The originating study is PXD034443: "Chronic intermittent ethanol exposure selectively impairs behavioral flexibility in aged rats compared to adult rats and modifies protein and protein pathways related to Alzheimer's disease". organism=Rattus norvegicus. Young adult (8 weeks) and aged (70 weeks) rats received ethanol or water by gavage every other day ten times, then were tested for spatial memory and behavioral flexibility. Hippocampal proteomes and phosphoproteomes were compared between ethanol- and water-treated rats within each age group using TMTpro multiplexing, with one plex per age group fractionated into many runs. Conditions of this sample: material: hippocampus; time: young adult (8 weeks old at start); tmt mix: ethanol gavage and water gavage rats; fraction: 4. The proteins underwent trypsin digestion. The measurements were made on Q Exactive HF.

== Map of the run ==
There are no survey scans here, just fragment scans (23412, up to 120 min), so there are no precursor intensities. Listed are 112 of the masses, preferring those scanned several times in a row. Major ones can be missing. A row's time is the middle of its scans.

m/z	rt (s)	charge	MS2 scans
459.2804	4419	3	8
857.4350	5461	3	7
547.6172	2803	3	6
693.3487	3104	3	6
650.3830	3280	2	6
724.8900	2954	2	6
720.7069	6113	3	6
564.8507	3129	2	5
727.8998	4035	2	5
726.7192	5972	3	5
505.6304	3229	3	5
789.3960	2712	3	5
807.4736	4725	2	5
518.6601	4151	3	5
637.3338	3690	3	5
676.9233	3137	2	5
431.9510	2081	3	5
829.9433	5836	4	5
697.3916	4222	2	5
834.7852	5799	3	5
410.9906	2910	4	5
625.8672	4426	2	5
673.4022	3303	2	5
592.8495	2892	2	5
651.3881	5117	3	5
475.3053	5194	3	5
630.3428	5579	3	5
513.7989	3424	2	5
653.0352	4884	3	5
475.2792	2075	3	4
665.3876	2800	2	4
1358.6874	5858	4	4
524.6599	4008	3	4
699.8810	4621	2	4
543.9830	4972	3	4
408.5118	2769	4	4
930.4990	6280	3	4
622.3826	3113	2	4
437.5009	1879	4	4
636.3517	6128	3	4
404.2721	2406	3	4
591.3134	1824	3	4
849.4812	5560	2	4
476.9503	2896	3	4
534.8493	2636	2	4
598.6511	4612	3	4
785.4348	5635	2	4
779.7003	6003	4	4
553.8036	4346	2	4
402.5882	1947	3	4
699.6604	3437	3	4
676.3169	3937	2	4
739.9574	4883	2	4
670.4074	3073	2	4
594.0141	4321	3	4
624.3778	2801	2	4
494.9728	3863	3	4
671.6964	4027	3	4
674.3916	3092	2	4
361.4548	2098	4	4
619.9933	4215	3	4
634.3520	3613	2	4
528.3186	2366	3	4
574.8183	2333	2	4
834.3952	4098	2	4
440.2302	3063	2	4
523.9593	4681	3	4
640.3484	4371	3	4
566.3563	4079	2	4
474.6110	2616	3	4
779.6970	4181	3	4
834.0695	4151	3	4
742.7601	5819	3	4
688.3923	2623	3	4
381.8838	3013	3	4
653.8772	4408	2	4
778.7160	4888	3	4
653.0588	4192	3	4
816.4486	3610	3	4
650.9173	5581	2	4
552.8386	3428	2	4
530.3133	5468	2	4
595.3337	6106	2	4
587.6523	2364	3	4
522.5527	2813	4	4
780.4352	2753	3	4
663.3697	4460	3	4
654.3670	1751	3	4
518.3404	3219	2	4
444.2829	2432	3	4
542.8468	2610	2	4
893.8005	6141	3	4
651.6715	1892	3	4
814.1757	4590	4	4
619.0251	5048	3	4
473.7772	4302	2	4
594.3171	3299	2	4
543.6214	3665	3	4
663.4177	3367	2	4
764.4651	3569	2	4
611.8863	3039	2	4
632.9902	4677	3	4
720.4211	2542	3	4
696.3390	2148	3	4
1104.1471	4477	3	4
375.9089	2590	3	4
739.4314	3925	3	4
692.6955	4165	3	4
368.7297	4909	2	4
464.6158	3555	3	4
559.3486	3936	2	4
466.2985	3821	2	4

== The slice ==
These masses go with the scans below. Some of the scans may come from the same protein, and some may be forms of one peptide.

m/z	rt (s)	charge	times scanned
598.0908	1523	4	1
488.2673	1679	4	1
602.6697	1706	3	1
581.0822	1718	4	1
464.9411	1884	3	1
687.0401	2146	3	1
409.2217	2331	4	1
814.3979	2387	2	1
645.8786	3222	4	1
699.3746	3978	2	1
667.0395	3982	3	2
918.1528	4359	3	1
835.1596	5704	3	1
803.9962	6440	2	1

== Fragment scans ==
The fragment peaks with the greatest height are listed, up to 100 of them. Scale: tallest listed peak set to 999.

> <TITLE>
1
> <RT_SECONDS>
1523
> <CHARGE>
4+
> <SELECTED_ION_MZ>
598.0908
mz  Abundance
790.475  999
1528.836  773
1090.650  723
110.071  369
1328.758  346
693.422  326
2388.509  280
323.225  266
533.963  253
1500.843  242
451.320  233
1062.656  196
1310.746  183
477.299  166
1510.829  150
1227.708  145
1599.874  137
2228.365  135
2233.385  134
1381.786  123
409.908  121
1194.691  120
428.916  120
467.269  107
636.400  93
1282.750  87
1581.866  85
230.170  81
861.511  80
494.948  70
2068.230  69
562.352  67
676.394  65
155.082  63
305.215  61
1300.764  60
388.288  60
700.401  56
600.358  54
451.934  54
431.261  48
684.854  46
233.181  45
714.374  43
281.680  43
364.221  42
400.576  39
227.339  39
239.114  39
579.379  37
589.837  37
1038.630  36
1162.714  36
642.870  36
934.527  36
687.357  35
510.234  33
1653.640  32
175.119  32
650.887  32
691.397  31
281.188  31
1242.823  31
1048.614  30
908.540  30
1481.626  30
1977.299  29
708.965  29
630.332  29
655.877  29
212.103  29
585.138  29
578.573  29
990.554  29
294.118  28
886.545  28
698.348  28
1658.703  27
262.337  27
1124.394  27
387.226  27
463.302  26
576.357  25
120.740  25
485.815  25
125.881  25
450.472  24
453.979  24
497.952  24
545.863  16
What each peak is: [(451.320, "y(1)"), (579.379, "y(2)"), (636.400, "y(3)"), (693.422, "y(4)"), (790.475, "y(5)"), (861.511, "y(6)"), (431.261, "y(6)++"), (990.554, "y(7)"), (477.299, "b(3)++"), (1090.650, "b(4)"), (364.221, "b(4)+++"), (1227.708, "b(5)"), (409.908, "b(5)+++"), (1328.758, "b(6)"), (700.401, "b(7)++"), (467.269, "b(7)+++"), (1528.836, "b(8)"), (1599.874, "b(9)"), (533.963, "b(9)+++"), (562.352, "y(2)-NH3"), (281.680, "y(2)-NH3++"), (676.394, "y(4)-NH3"), (387.226, "y(5)-NH3++"), (1310.746, "b(6)-H2O"), (655.877, "b(6)-H2O++"), (1381.786, "b(7)-H2O"), (691.397, "b(7)-H2O++"), (1510.829, "b(8)-H2O"), (1581.866, "b(9)-H2O"), (1062.656, "a(4)"), (1300.764, "a(6)"), (1500.843, "a(8)"), (155.082, "internal PG"), (212.103, "internal PGG"), (239.114, "internal HT"), (110.071, "H immonium"), (305.215, "whole tag")]
Candidates, best first:
1. (tmtpro)-SK(tmtpro)EHHTAEAPGGQK(tmtpro) (firm)

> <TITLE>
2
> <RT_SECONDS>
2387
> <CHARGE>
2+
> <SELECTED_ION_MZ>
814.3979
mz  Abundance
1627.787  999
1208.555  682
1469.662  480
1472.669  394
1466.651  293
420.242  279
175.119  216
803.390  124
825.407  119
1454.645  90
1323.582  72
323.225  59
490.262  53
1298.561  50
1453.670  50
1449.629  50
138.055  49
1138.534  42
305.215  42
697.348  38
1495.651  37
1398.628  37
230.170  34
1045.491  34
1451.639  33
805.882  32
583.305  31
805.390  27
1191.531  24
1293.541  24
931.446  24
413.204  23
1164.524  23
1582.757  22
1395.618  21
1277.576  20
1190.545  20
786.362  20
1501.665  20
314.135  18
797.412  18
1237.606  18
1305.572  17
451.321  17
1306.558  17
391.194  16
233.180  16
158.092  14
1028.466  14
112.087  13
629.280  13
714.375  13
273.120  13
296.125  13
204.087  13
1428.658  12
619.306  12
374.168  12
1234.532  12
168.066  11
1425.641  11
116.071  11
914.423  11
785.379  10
What each peak is: [(175.119, "y(1)"), (391.194, "y(3)"), (490.262, "y(4)"), (619.306, "y(5)"), (803.390, "y(7)"), (931.446, "y(8)"), (1045.491, "y(9)"), (1208.555, "y(10)"), (420.242, "b(1)"), (583.305, "b(2)"), (697.348, "b(3)"), (825.407, "b(4)"), (1138.534, "b(7)"), (1237.606, "b(8)"), (1453.670, "b(10)"), (158.092, "y(1)-NH3"), (273.120, "y(2)-NH3"), (374.168, "y(3)-NH3"), (785.379, "y(7)-H2O"), (786.362, "y(7)-NH3"), (914.423, "y(8)-NH3"), (1028.466, "y(9)-NH3"), (1190.545, "y(10)-H2O"), (1191.531, "y(10)-NH3"), (797.412, "a(4)"), (805.390, "precursor-H2O++"), (805.882, "precursor-NH3++"), (1627.787, "precursor"), (296.125, "internal PSE-H2O"), (314.135, "internal PSE"), (413.204, "internal PSEV"), (629.280, "internal PSEVTD"), (112.087, "R-NH3 immonium"), (305.215, "whole tag")]
Candidates, best first:
1. (tmtpro)-N(deam)YNQPSEVTDR (firm)

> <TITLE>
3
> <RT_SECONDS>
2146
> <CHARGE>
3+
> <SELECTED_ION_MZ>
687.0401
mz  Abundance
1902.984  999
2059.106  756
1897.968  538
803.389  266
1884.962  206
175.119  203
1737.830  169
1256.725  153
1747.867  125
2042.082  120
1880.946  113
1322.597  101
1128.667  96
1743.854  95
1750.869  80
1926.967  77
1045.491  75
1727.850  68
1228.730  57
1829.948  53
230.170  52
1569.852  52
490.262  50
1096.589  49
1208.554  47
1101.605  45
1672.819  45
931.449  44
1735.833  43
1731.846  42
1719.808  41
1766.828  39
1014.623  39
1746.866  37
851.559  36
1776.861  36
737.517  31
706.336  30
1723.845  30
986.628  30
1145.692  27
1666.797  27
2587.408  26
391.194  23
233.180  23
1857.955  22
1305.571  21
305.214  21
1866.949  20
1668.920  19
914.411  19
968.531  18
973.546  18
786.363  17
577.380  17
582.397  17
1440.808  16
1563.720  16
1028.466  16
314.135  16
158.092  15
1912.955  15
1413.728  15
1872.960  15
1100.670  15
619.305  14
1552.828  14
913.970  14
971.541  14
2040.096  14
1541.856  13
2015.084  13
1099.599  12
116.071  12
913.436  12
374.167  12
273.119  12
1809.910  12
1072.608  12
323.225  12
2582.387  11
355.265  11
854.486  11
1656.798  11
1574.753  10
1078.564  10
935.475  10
Against scan 2, the neutral mass is about 431.32 Da heavier. Recurring here: that scan's y(1), y(3), y(4), y(5), y(7), y(8), y(9) and y(10). Moved by the same mass: scan 2's b(1) to 851.559 (b(2) here), b(2) to 1014.623 (b(3) here), b(3) to 1128.667 (b(4) here), b(4) to 1256.725 (b(5) here), b(7) to 1569.852 (b(8) here).
What each peak is: [(175.119, "y(1)"), (391.194, "y(3)"), (490.262, "y(4)"), (619.305, "y(5)"), (706.336, "y(6)"), (803.389, "y(7)"), (931.449, "y(8)"), (1045.491, "y(9)"), (1208.554, "y(10)"), (1322.597, "y(11)"), (737.517, "b(1)"), (851.559, "b(2)"), (1014.623, "b(3)"), (1128.667, "b(4)"), (1256.725, "b(5)"), (1440.808, "b(7)"), (1569.852, "b(8)"), (1668.920, "b(9)"), (158.092, "y(1)-NH3"), (273.119, "y(2)-NH3"), (374.167, "y(3)-NH3"), (786.363, "y(7)-NH3"), (913.436, "y(8)-H2O"), (1028.466, "y(9)-NH3"), (1305.571, "y(11)-NH3"), (1552.828, "b(8)-NH3"), (986.628, "a(3)"), (1100.670, "a(4)"), (1228.730, "a(5)"), (1541.856, "a(8)"), (2059.106, "precursor"), (314.135, "internal PSE"), (305.214, "whole tag")]
Candidates, best first:
1. (tmtpro)-K(tmtpro)NYNQPSEVTDR (firm)

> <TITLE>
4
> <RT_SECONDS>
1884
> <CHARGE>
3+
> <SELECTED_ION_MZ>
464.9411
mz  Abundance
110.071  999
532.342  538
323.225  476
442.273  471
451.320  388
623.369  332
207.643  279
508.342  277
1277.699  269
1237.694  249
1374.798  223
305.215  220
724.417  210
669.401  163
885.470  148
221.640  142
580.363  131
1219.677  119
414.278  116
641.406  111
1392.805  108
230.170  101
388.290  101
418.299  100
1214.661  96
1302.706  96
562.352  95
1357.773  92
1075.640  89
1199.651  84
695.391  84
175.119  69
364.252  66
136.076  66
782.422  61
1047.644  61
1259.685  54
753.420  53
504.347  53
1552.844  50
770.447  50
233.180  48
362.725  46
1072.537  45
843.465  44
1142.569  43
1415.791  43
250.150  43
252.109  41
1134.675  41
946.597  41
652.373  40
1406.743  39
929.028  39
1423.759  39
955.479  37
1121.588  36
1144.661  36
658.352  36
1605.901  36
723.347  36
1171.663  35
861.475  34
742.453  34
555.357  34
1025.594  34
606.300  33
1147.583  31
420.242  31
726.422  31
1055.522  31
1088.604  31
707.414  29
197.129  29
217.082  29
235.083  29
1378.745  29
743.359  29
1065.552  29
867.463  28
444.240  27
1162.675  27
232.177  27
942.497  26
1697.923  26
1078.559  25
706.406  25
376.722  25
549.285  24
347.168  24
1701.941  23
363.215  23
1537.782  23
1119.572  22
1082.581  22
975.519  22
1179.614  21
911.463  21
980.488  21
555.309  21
What each peak is: [(451.320, "y(1)"), (508.342, "y(2)"), (623.369, "y(3)"), (724.417, "y(4)"), (861.475, "y(5)"), (975.519, "y(6)"), (418.299, "b(1)"), (532.342, "b(2)"), (669.401, "b(3)"), (770.447, "b(4)"), (885.470, "b(5)"), (942.497, "b(6)"), (706.406, "y(4)-H2O"), (843.465, "y(5)-H2O"), (652.373, "b(3)-NH3"), (753.420, "b(4)-NH3"), (376.722, "b(4)-H2O++"), (867.463, "b(5)-H2O"), (504.347, "a(2)"), (641.406, "a(3)"), (742.453, "a(4)"), (1392.805, "precursor"), (110.071, "H immonium"), (305.215, "whole tag")]
Candidates, best first:
1. (tmtpro)-LNHTDGK(tmtpro) (firm)

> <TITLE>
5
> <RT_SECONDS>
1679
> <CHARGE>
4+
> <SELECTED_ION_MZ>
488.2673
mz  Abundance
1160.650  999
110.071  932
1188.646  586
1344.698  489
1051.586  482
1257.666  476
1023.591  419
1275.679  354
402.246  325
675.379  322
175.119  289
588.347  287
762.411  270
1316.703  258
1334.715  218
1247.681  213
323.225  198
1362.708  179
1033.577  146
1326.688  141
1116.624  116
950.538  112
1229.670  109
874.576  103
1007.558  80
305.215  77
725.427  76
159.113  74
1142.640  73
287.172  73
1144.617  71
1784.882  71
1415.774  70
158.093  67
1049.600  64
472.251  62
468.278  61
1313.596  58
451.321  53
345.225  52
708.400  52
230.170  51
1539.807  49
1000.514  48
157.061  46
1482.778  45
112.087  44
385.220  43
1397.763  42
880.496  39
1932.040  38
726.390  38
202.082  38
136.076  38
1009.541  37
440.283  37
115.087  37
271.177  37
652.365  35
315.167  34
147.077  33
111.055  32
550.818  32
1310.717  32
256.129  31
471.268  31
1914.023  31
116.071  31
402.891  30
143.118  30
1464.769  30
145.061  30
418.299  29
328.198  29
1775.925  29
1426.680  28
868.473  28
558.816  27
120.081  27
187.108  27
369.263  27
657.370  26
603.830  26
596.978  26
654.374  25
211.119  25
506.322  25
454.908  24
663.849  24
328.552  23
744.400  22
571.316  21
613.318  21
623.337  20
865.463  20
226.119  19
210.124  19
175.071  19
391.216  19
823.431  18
What each peak is: [(175.119, "y(1)"), (345.225, "y(3)"), (402.246, "y(4)"), (588.347, "y(6)"), (675.379, "y(7)"), (762.411, "y(8)"), (1000.514, "y(10)"), (613.318, "y(12)++"), (1482.778, "y(14)"), (468.278, "b(1)"), (725.427, "b(3)"), (950.538, "b(5)"), (1051.586, "b(6)"), (1188.646, "b(7)"), (1275.679, "b(8)"), (1362.708, "b(9)"), (454.908, "b(9)+++"), (1775.925, "b(14)"), (158.093, "y(1)-NH3"), (271.177, "y(2)-NH3"), (328.198, "y(3)-NH3"), (385.220, "y(4)-NH3"), (471.268, "y(5)-H2O"), (472.251, "y(5)-NH3"), (571.316, "y(6)-NH3"), (657.370, "y(7)-H2O"), (744.400, "y(8)-H2O"), (1464.769, "y(14)-H2O"), (708.400, "b(3)-NH3"), (1033.577, "b(6)-H2O"), (1257.666, "b(8)-H2O"), (1344.698, "b(9)-H2O"), (440.283, "a(1)"), (1023.591, "a(6)"), (1160.650, "a(7)"), (1247.681, "a(8)"), (1334.715, "a(9)"), (145.061, "internal SG"), (147.077, "internal SS-CO"), (157.061, "internal SS-H2O"), (159.113, "internal SV-CO"), (175.071, "internal SS"), (187.108, "internal SV"), (202.082, "internal SGG"), (226.119, "internal PQ"), (315.167, "internal SGGI"), (110.071, "H immonium"), (112.087, "R-NH3 immonium"), (136.076, "Y immonium"), (305.215, "whole tag")]
Candidates, best first:
1. (tmtpro)-YTRPQTHSSVSGGIR (firm)

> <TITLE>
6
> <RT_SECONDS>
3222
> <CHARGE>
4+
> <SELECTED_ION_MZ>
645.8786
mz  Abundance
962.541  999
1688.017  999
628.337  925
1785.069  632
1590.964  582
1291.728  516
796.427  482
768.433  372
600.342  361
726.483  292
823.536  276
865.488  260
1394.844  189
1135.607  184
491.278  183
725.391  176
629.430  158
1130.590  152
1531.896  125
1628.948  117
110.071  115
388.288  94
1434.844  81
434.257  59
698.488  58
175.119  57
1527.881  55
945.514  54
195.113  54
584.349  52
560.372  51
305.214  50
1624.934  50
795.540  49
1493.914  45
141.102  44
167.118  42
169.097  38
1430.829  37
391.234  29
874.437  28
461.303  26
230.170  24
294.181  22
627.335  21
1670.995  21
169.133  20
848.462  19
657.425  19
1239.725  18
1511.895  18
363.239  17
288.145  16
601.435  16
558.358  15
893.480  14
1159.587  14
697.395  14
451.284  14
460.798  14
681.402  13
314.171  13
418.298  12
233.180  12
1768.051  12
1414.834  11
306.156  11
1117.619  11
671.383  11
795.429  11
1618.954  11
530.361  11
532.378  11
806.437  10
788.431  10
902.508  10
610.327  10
What each peak is: [(175.119, "y(1)"), (584.349, "y(5)"), (671.383, "y(6)"), (768.433, "y(7)"), (865.488, "y(8)"), (962.541, "y(9)"), (1394.844, "y(10)"), (1493.914, "y(11)"), (1590.964, "y(12)"), (1688.017, "y(13)"), (1785.069, "y(14)"), (434.257, "b(1)"), (491.278, "b(2)"), (628.337, "b(3)"), (725.391, "b(4)"), (796.427, "b(5)"), (893.480, "b(6)"), (1618.954, "b(10)"), (848.462, "y(8)-NH3"), (945.514, "y(9)-NH3"), (1670.995, "y(13)-NH3"), (1768.051, "y(14)-NH3"), (610.327, "b(3)-H2O"), (600.342, "a(3)"), (697.395, "a(4)"), (141.102, "internal PA-CO"), (167.118, "internal PP-CO"), (169.097, "internal PA"), (195.113, "internal PP"), (294.181, "internal PPV"), (306.156, "internal HPA"), (391.234, "internal PPPV"), (530.361, "internal K(tmtpro)P"), (532.378, "internal VK(tmtpro)"), (629.430, "internal PVK(tmtpro)"), (726.483, "internal PPVK(tmtpro)"), (823.536, "internal PPPVK(tmtpro)"), (110.071, "H immonium"), (305.214, "whole tag")]
Candidates, best first:
1. (tmtpro)-EGHPAPPPVK(tmtpro)PPPSPVNVR (firm)

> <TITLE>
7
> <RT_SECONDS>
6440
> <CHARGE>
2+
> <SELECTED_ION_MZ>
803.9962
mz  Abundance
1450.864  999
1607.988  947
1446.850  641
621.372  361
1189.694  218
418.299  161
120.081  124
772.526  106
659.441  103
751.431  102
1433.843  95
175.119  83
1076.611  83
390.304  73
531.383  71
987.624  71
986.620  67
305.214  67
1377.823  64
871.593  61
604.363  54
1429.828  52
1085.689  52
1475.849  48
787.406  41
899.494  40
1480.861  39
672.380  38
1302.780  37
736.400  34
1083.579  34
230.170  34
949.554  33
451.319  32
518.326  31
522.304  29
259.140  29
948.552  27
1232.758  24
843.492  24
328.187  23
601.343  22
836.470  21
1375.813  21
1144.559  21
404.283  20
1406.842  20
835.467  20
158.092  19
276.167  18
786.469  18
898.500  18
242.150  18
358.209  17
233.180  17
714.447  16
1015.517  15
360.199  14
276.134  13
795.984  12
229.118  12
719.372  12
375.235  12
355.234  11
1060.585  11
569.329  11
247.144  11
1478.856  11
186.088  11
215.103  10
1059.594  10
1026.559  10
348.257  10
What each peak is: [(175.119, "y(1)"), (276.167, "y(2)"), (375.235, "y(3)"), (522.304, "y(4)"), (621.372, "y(5)"), (736.400, "y(6)"), (835.467, "y(7)"), (948.552, "y(8)"), (1076.611, "y(9)"), (1189.694, "y(10)"), (418.299, "b(1)"), (531.383, "b(2)"), (659.441, "b(3)"), (772.526, "b(4)"), (871.593, "b(5)"), (986.620, "b(6)"), (1085.689, "b(7)"), (1232.758, "b(8)"), (158.092, "y(1)-NH3"), (259.140, "y(2)-NH3"), (358.209, "y(3)-NH3"), (719.372, "y(6)-NH3"), (1059.594, "y(9)-NH3"), (390.304, "a(1)"), (328.187, "internal LVD"), (355.234, "internal LQL"), (120.081, "F immonium"), (305.214, "whole tag"), (836.470, "y(7) isotope"), (949.554, "y(8) isotope"), (987.624, "b(6) isotope")]
Candidates, best first:
1. (tmtpro)-ILQLVDVFVTR (firm)

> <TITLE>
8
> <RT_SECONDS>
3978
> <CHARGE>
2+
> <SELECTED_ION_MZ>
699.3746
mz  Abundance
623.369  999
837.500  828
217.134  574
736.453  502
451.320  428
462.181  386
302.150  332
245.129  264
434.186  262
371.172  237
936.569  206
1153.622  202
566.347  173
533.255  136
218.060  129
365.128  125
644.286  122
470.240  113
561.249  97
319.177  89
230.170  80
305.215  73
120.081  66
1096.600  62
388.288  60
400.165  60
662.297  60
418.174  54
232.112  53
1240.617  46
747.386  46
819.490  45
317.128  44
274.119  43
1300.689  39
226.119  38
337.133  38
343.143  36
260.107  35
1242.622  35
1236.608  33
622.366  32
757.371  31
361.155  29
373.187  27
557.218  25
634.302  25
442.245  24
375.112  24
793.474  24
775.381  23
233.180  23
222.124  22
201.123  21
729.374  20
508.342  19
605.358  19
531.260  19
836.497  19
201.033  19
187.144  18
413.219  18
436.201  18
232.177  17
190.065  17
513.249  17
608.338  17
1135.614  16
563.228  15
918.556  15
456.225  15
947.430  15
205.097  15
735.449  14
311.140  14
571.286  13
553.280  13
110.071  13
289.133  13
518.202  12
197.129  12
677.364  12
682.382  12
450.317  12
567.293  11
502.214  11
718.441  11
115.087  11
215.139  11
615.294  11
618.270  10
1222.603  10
What each peak is: [(451.320, "y(1)"), (566.347, "y(2)"), (623.369, "y(3)"), (736.453, "y(4)"), (837.500, "y(5)"), (936.569, "y(6)"), (1096.600, "y(7)"), (1153.622, "y(8)"), (1300.689, "y(9)"), (245.129, "b(2)"), (302.150, "b(3)"), (462.181, "b(4)"), (561.249, "b(5)"), (662.297, "b(6)"), (775.381, "b(7)"), (947.430, "b(9)"), (605.358, "y(3)-H2O"), (718.441, "y(4)-H2O"), (819.490, "y(5)-H2O"), (918.556, "y(6)-H2O"), (1135.614, "y(8)-H2O"), (644.286, "b(6)-H2O"), (757.371, "b(7)-H2O"), (217.134, "a(2)"), (434.186, "a(4)"), (533.255, "a(5)"), (634.302, "a(6)"), (747.386, "a(7)"), (187.144, "internal TL-CO"), (190.065, "internal GC(cam)-CO"), (197.129, "internal TL-H2O"), (201.123, "internal VT"), (205.097, "internal FG"), (215.139, "internal TL"), (218.060, "internal GC(cam)"), (232.112, "internal C(cam)V-CO"), (260.107, "internal C(cam)V"), (317.128, "internal GC(cam)V"), (343.143, "internal C(cam)VT-H2O"), (361.155, "internal C(cam)VT"), (365.128, "internal FGC(cam)"), (418.174, "internal GC(cam)VT"), (120.081, "F immonium"), (305.215, "whole tag")]
Candidates, best first:
1. PFGC(cam)VTLGDK(tmtpro) (firm)

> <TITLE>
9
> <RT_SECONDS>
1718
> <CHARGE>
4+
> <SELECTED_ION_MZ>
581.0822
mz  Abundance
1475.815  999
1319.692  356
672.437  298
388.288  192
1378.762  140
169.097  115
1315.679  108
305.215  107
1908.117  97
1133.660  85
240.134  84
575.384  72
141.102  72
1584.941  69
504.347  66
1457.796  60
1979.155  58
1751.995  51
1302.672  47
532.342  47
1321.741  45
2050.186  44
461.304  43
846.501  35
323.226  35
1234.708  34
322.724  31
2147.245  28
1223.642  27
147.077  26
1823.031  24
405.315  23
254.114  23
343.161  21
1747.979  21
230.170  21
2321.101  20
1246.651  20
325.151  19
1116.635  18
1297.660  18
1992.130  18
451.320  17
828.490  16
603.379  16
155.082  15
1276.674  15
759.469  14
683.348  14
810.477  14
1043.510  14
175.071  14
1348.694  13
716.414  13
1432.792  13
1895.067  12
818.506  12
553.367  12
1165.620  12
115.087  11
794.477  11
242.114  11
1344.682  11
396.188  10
What each peak is: [(451.320, "y(1)"), (1133.660, "y(8)"), (1234.708, "y(9)"), (1321.741, "y(10)"), (1378.762, "y(11)"), (1475.815, "y(12)"), (1908.117, "y(13)"), (1979.155, "y(14)"), (2050.186, "y(15)"), (2147.245, "y(16)"), (716.414, "y(16)+++"), (175.071, "b(2)"), (343.161, "b(4)"), (846.501, "b(6)"), (504.347, "y(2)-H2O"), (1116.635, "y(8)-NH3"), (1457.796, "y(12)-H2O"), (254.114, "b(3)-H2O"), (325.151, "b(4)-H2O"), (396.188, "b(5)-H2O"), (828.490, "b(6)-H2O"), (147.077, "a(2)"), (818.506, "a(6)"), (141.102, "internal PA-CO"), (155.082, "internal PG"), (169.097, "internal PA"), (240.134, "internal PAA"), (242.114, "internal PGS"), (575.384, "internal AAK(tmtpro)"), (672.437, "internal PAAK(tmtpro)"), (305.215, "whole tag")]
Candidates, best first:
1. SSPAAK(tmtpro)PGSTPSRPSSAK(tmtpro) (firm)

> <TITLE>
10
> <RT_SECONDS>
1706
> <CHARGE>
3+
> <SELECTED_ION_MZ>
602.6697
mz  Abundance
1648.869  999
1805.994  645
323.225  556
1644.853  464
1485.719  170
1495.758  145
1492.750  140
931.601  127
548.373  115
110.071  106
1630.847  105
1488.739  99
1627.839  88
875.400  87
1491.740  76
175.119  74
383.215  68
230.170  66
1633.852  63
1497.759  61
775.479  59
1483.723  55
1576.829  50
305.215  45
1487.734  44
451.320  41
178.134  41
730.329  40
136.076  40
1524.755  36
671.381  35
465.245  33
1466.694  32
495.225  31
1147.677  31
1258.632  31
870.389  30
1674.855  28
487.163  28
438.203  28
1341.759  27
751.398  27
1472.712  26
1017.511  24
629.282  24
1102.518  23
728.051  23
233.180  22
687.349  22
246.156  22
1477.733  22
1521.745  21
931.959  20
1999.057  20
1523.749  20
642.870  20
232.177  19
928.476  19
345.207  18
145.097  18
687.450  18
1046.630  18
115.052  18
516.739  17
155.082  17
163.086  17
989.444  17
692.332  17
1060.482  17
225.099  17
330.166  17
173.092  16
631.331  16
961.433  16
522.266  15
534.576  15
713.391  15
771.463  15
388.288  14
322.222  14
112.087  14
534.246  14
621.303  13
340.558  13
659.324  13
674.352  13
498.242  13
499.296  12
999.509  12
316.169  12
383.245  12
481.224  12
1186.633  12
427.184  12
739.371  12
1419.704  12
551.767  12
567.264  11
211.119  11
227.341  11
What each peak is: [(451.320, "y(1)"), (548.373, "y(2)"), (931.601, "y(5)"), (1046.630, "y(6)"), (1147.677, "y(7)"), (642.870, "y(8)++"), (1341.759, "y(9)"), (671.381, "y(9)++"), (465.245, "b(1)"), (522.266, "b(2)"), (659.324, "b(3)"), (330.166, "b(3)++"), (875.400, "b(5)"), (438.203, "b(5)++"), (989.444, "b(6)"), (495.225, "b(6)++"), (1102.518, "b(7)"), (551.767, "b(7)++"), (1258.632, "b(8)"), (687.450, "y(3)-NH3"), (621.303, "b(8)-NH3++"), (631.331, "a(3)"), (1805.994, "precursor"), (110.071, "H immonium"), (112.087, "R-NH3 immonium"), (305.215, "whole tag")]
Candidates, best first:
1. (tmtpro)-C(cam)GHTN(deam)NLRPK(tmtpro) (good)

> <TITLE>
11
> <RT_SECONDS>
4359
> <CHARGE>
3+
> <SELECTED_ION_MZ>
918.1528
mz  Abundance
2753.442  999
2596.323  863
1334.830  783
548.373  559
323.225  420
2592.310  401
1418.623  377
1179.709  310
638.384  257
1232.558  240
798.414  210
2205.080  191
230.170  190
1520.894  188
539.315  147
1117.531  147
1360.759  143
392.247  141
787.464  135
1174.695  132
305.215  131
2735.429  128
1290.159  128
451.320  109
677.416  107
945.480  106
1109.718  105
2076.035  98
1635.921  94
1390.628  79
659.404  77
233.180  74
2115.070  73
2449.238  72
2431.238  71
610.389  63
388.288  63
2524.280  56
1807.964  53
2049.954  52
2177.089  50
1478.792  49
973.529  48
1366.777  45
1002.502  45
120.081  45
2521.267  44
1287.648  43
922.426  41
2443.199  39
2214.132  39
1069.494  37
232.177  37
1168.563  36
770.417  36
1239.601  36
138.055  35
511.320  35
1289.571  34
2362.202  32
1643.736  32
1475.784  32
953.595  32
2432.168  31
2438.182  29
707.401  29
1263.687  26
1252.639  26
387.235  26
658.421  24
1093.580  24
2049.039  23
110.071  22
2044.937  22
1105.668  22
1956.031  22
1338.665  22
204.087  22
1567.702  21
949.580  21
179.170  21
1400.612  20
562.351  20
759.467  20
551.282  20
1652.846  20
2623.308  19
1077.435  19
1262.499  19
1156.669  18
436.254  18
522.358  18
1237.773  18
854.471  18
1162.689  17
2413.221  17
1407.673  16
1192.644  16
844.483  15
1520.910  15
What each peak is: [(451.320, "y(1)"), (548.373, "y(2)"), (677.416, "y(3)"), (1109.718, "y(4)"), (1237.773, "y(5)"), (1334.830, "y(6)"), (1520.894, "y(8)"), (1635.921, "y(9)"), (1807.964, "y(11)"), (2115.070, "y(13)"), (2214.132, "y(14)"), (392.247, "b(1)"), (539.315, "b(2)"), (638.384, "b(3)"), (798.414, "b(4)"), (945.480, "b(5)"), (1002.502, "b(6)"), (1117.531, "b(7)"), (1232.558, "b(8)"), (1289.571, "b(9)"), (1418.623, "b(10)"), (1643.736, "b(12)"), (2076.035, "b(13)"), (2205.080, "b(14)"), (659.404, "y(3)-H2O"), (1400.612, "b(10)-H2O"), (511.320, "a(2)"), (610.389, "a(3)"), (770.417, "a(4)"), (1390.628, "a(10)"), (2177.089, "a(14)"), (562.351, "internal K(tmtpro)E"), (658.421, "internal PQK(tmtpro)"), (787.464, "internal EPQK(tmtpro)"), (120.081, "F immonium"), (305.215, "whole tag")]
Candidates, best first:
1. (tmtpro)-SFVC(cam)FGDDGEPQK(tmtpro)EPK(tmtpro) (firm)

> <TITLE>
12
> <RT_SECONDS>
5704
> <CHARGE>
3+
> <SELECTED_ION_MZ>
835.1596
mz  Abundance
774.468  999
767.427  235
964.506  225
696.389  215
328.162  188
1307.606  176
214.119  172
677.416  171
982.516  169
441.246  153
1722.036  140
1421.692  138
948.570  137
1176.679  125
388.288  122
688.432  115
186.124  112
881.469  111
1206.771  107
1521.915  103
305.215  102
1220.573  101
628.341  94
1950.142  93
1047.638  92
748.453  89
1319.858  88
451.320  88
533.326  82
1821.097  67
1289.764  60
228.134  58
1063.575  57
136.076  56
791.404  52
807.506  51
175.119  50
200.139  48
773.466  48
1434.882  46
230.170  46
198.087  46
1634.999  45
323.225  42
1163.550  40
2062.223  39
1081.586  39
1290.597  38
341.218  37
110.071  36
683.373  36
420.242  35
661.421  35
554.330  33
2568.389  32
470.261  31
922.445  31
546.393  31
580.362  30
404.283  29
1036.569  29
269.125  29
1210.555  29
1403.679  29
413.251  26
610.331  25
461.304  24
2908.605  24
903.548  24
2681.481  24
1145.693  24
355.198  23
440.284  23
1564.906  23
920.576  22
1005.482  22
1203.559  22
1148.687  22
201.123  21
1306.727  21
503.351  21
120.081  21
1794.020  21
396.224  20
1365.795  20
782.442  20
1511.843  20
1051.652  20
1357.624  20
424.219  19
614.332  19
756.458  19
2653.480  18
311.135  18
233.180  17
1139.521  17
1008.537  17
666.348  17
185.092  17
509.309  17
What each peak is: [(451.320, "y(1)"), (580.362, "y(2)"), (677.416, "y(3)"), (774.468, "y(4)"), (1206.771, "y(5)"), (1319.858, "y(6)"), (1434.882, "y(7)"), (1521.915, "y(8)"), (1634.999, "y(9)"), (1722.036, "y(10)"), (1821.097, "y(11)"), (1950.142, "y(12)"), (214.119, "b(2)"), (328.162, "b(3)"), (441.246, "b(4)"), (554.330, "b(5)"), (683.373, "b(6)"), (782.442, "b(7)"), (756.458, "y(4)-H2O"), (311.135, "b(3)-NH3"), (424.219, "b(4)-NH3"), (666.348, "b(6)-NH3"), (186.124, "a(2)"), (413.251, "a(4)"), (200.139, "internal NL-CO"), (201.123, "internal SL"), (228.134, "internal NL"), (341.218, "internal NLI"), (440.284, "internal VNLI"), (470.261, "internal NLIE"), (546.393, "internal LK(tmtpro)"), (661.421, "internal DLK(tmtpro)"), (748.453, "internal SDLK(tmtpro)"), (305.215, "whole tag")]
Candidates, best first:
1. NVNLIEVSLSDLK(tmtpro)PPEK(tmtpro) (firm)

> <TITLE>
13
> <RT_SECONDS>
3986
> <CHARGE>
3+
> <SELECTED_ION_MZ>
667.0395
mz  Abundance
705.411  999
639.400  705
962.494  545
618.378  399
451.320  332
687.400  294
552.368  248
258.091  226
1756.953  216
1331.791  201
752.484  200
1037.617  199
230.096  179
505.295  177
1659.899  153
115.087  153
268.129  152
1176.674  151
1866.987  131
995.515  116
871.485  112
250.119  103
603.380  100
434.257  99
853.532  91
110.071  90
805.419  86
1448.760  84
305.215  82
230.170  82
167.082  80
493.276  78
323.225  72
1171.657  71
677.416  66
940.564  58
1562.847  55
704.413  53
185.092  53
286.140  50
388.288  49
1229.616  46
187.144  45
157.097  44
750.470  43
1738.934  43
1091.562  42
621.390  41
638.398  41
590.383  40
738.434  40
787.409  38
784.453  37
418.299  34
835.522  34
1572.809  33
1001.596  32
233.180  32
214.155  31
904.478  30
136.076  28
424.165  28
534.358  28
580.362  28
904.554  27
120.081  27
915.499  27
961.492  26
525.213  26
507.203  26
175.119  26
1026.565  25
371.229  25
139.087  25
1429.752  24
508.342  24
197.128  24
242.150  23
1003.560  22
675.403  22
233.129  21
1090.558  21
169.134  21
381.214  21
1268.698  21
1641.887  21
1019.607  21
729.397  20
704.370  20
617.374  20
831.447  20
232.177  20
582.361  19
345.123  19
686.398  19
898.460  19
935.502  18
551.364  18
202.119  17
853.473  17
What each peak is: [(451.320, "y(1)"), (552.368, "y(2)"), (639.400, "y(3)"), (752.484, "y(4)"), (853.532, "y(5)"), (940.564, "y(6)"), (1037.617, "y(7)"), (434.257, "b(1)"), (505.295, "b(2)"), (618.378, "b(3)"), (705.411, "b(4)"), (962.494, "b(6)"), (534.358, "y(2)-H2O"), (621.390, "y(3)-H2O"), (835.522, "y(5)-H2O"), (1019.607, "y(7)-H2O"), (687.400, "b(4)-H2O"), (784.453, "b(5)-H2O"), (1229.616, "b(9)-H2O"), (590.383, "a(3)"), (677.416, "a(4)"), (157.097, "internal SP-CO"), (167.082, "internal SP-H2O"), (185.092, "internal SP"), (230.096, "internal PC(cam)-CO"), (258.091, "internal PC(cam)"), (268.129, "internal PST-H2O"), (286.140, "internal PST"), (345.123, "internal SPC(cam)"), (305.215, "whole tag")]
Candidates, best first:
1. (tmtpro)-EALSPC(cam)PSTISTK(tmtpro) (firm)

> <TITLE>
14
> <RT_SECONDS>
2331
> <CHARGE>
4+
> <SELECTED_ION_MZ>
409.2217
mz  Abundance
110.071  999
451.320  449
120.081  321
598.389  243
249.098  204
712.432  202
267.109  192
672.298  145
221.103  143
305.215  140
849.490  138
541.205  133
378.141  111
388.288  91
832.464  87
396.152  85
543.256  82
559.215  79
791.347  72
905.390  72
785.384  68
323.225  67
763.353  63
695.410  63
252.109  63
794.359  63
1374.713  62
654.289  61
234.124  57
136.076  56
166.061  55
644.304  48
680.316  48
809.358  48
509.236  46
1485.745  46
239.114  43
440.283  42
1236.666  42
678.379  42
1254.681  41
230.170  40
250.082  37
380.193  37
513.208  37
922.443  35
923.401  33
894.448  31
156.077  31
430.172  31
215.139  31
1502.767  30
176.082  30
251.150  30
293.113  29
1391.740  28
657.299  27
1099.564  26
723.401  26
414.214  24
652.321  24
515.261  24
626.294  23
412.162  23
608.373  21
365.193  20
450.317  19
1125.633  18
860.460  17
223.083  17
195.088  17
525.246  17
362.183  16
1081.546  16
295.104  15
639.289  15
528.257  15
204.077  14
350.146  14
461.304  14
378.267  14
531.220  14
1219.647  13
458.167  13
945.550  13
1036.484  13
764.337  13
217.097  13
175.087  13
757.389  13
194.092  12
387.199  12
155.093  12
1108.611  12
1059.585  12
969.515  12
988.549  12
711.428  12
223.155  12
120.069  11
What each peak is: [(451.320, "y(1)"), (598.389, "y(2)"), (712.432, "y(3)"), (849.490, "y(4)"), (1125.633, "y(6)"), (1254.681, "y(7)"), (1391.740, "y(8)"), (380.193, "b(3)"), (509.236, "b(4)"), (672.298, "b(5)"), (785.384, "b(6)"), (922.443, "b(7)"), (1036.484, "b(8)"), (695.410, "y(3)-NH3"), (832.464, "y(4)-NH3"), (945.550, "y(5)-NH3"), (1108.611, "y(6)-NH3"), (1236.666, "y(7)-H2O"), (1374.713, "y(8)-NH3"), (1502.767, "y(9)-H2O"), (362.183, "b(3)-H2O"), (654.289, "b(5)-H2O"), (215.139, "a(2)"), (644.304, "a(5)"), (757.389, "a(6)"), (894.448, "a(7)"), (223.155, "internal IH-CO"), (239.114, "internal EH-CO"), (249.098, "internal EH-H2O"), (251.150, "internal IH"), (252.109, "internal HN"), (267.109, "internal EH"), (293.113, "internal EY"), (365.193, "internal IHN"), (378.141, "internal EHE-H2O"), (396.152, "internal EHE"), (412.162, "internal HEY-H2O"), (414.214, "internal YIH"), (430.172, "internal HEY"), (528.257, "internal YIHN"), (543.256, "internal HEYI"), (559.215, "internal EHEY"), (110.071, "H immonium"), (120.081, "F immonium"), (136.076, "Y immonium"), (305.215, "whole tag")]
Candidates, best first:
1. LEHEYIHNFK(tmtpro) (firm)

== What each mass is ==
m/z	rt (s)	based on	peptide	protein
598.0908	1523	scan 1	(tmtpro)-SK(tmtpro)EHHTAEAPGGQK(tmtpro)	Camsap2
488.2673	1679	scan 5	(tmtpro)-YTRPQTHSSVSGGIR	Camsap2
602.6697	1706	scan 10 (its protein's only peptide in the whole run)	(tmtpro)-C(cam)GHTN(deam)NLRPK(tmtpro)	Uba52 (rests on one peptide)
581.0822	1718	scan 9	SSPAAK(tmtpro)PGSTPSRPSSAK(tmtpro)	Mapre2
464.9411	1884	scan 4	(tmtpro)-LNHTDGK(tmtpro)	Camsap2
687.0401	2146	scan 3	(tmtpro)-K(tmtpro)NYNQPSEVTDR	Camkv
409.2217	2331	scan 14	LEHEYIHNFK(tmtpro)	Mapre2 (or a close relative)
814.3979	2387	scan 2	(tmtpro)-N(deam)YNQPSEVTDR	Camkv
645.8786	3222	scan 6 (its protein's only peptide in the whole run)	(tmtpro)-EGHPAPPPVK(tmtpro)PPPSPVNVR	Wipf2 (rests on one peptide)
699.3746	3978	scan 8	PFGC(cam)VTLGDK(tmtpro)	Camkv
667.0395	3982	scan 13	(tmtpro)-EALSPC(cam)PSTISTK(tmtpro)	Camsap2
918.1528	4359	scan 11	(tmtpro)-SFVC(cam)FGDDGEPQK(tmtpro)EPK(tmtpro)	Camsap2
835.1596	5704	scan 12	NVNLIEVSLSDLK(tmtpro)PPEK(tmtpro)	Camsap2
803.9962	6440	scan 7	(tmtpro)-ILQLVDVFVTR	Camkv

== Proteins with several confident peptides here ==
- Scans 1, 4, 5, 11, 12 and 13: 6 peptides of Calmodulin-regulated spectrin-associated protein 2 (Camsap2, D4AEC2). These scans cover residues 202-215, 384-398, 653-665, 691-697, 1011-1026 and 1101-1117 of its 1470 residues.
- Scans 2, 3, 7 and 8: 4 peptides of CaM kinase-like vesicle-associated protein (Camkv, Q63092). These scans cover residues 2-23 and 82-92 of its 504 residues.
- Scans 9 and 14: 2 peptides of Microtubule-associated protein RP/EB family member 2 (Mapre2, Q3B8Q0). These scans cover residues 109-118 and 207-224 of its 326 residues. 1 of the peptides could also come from a close relative.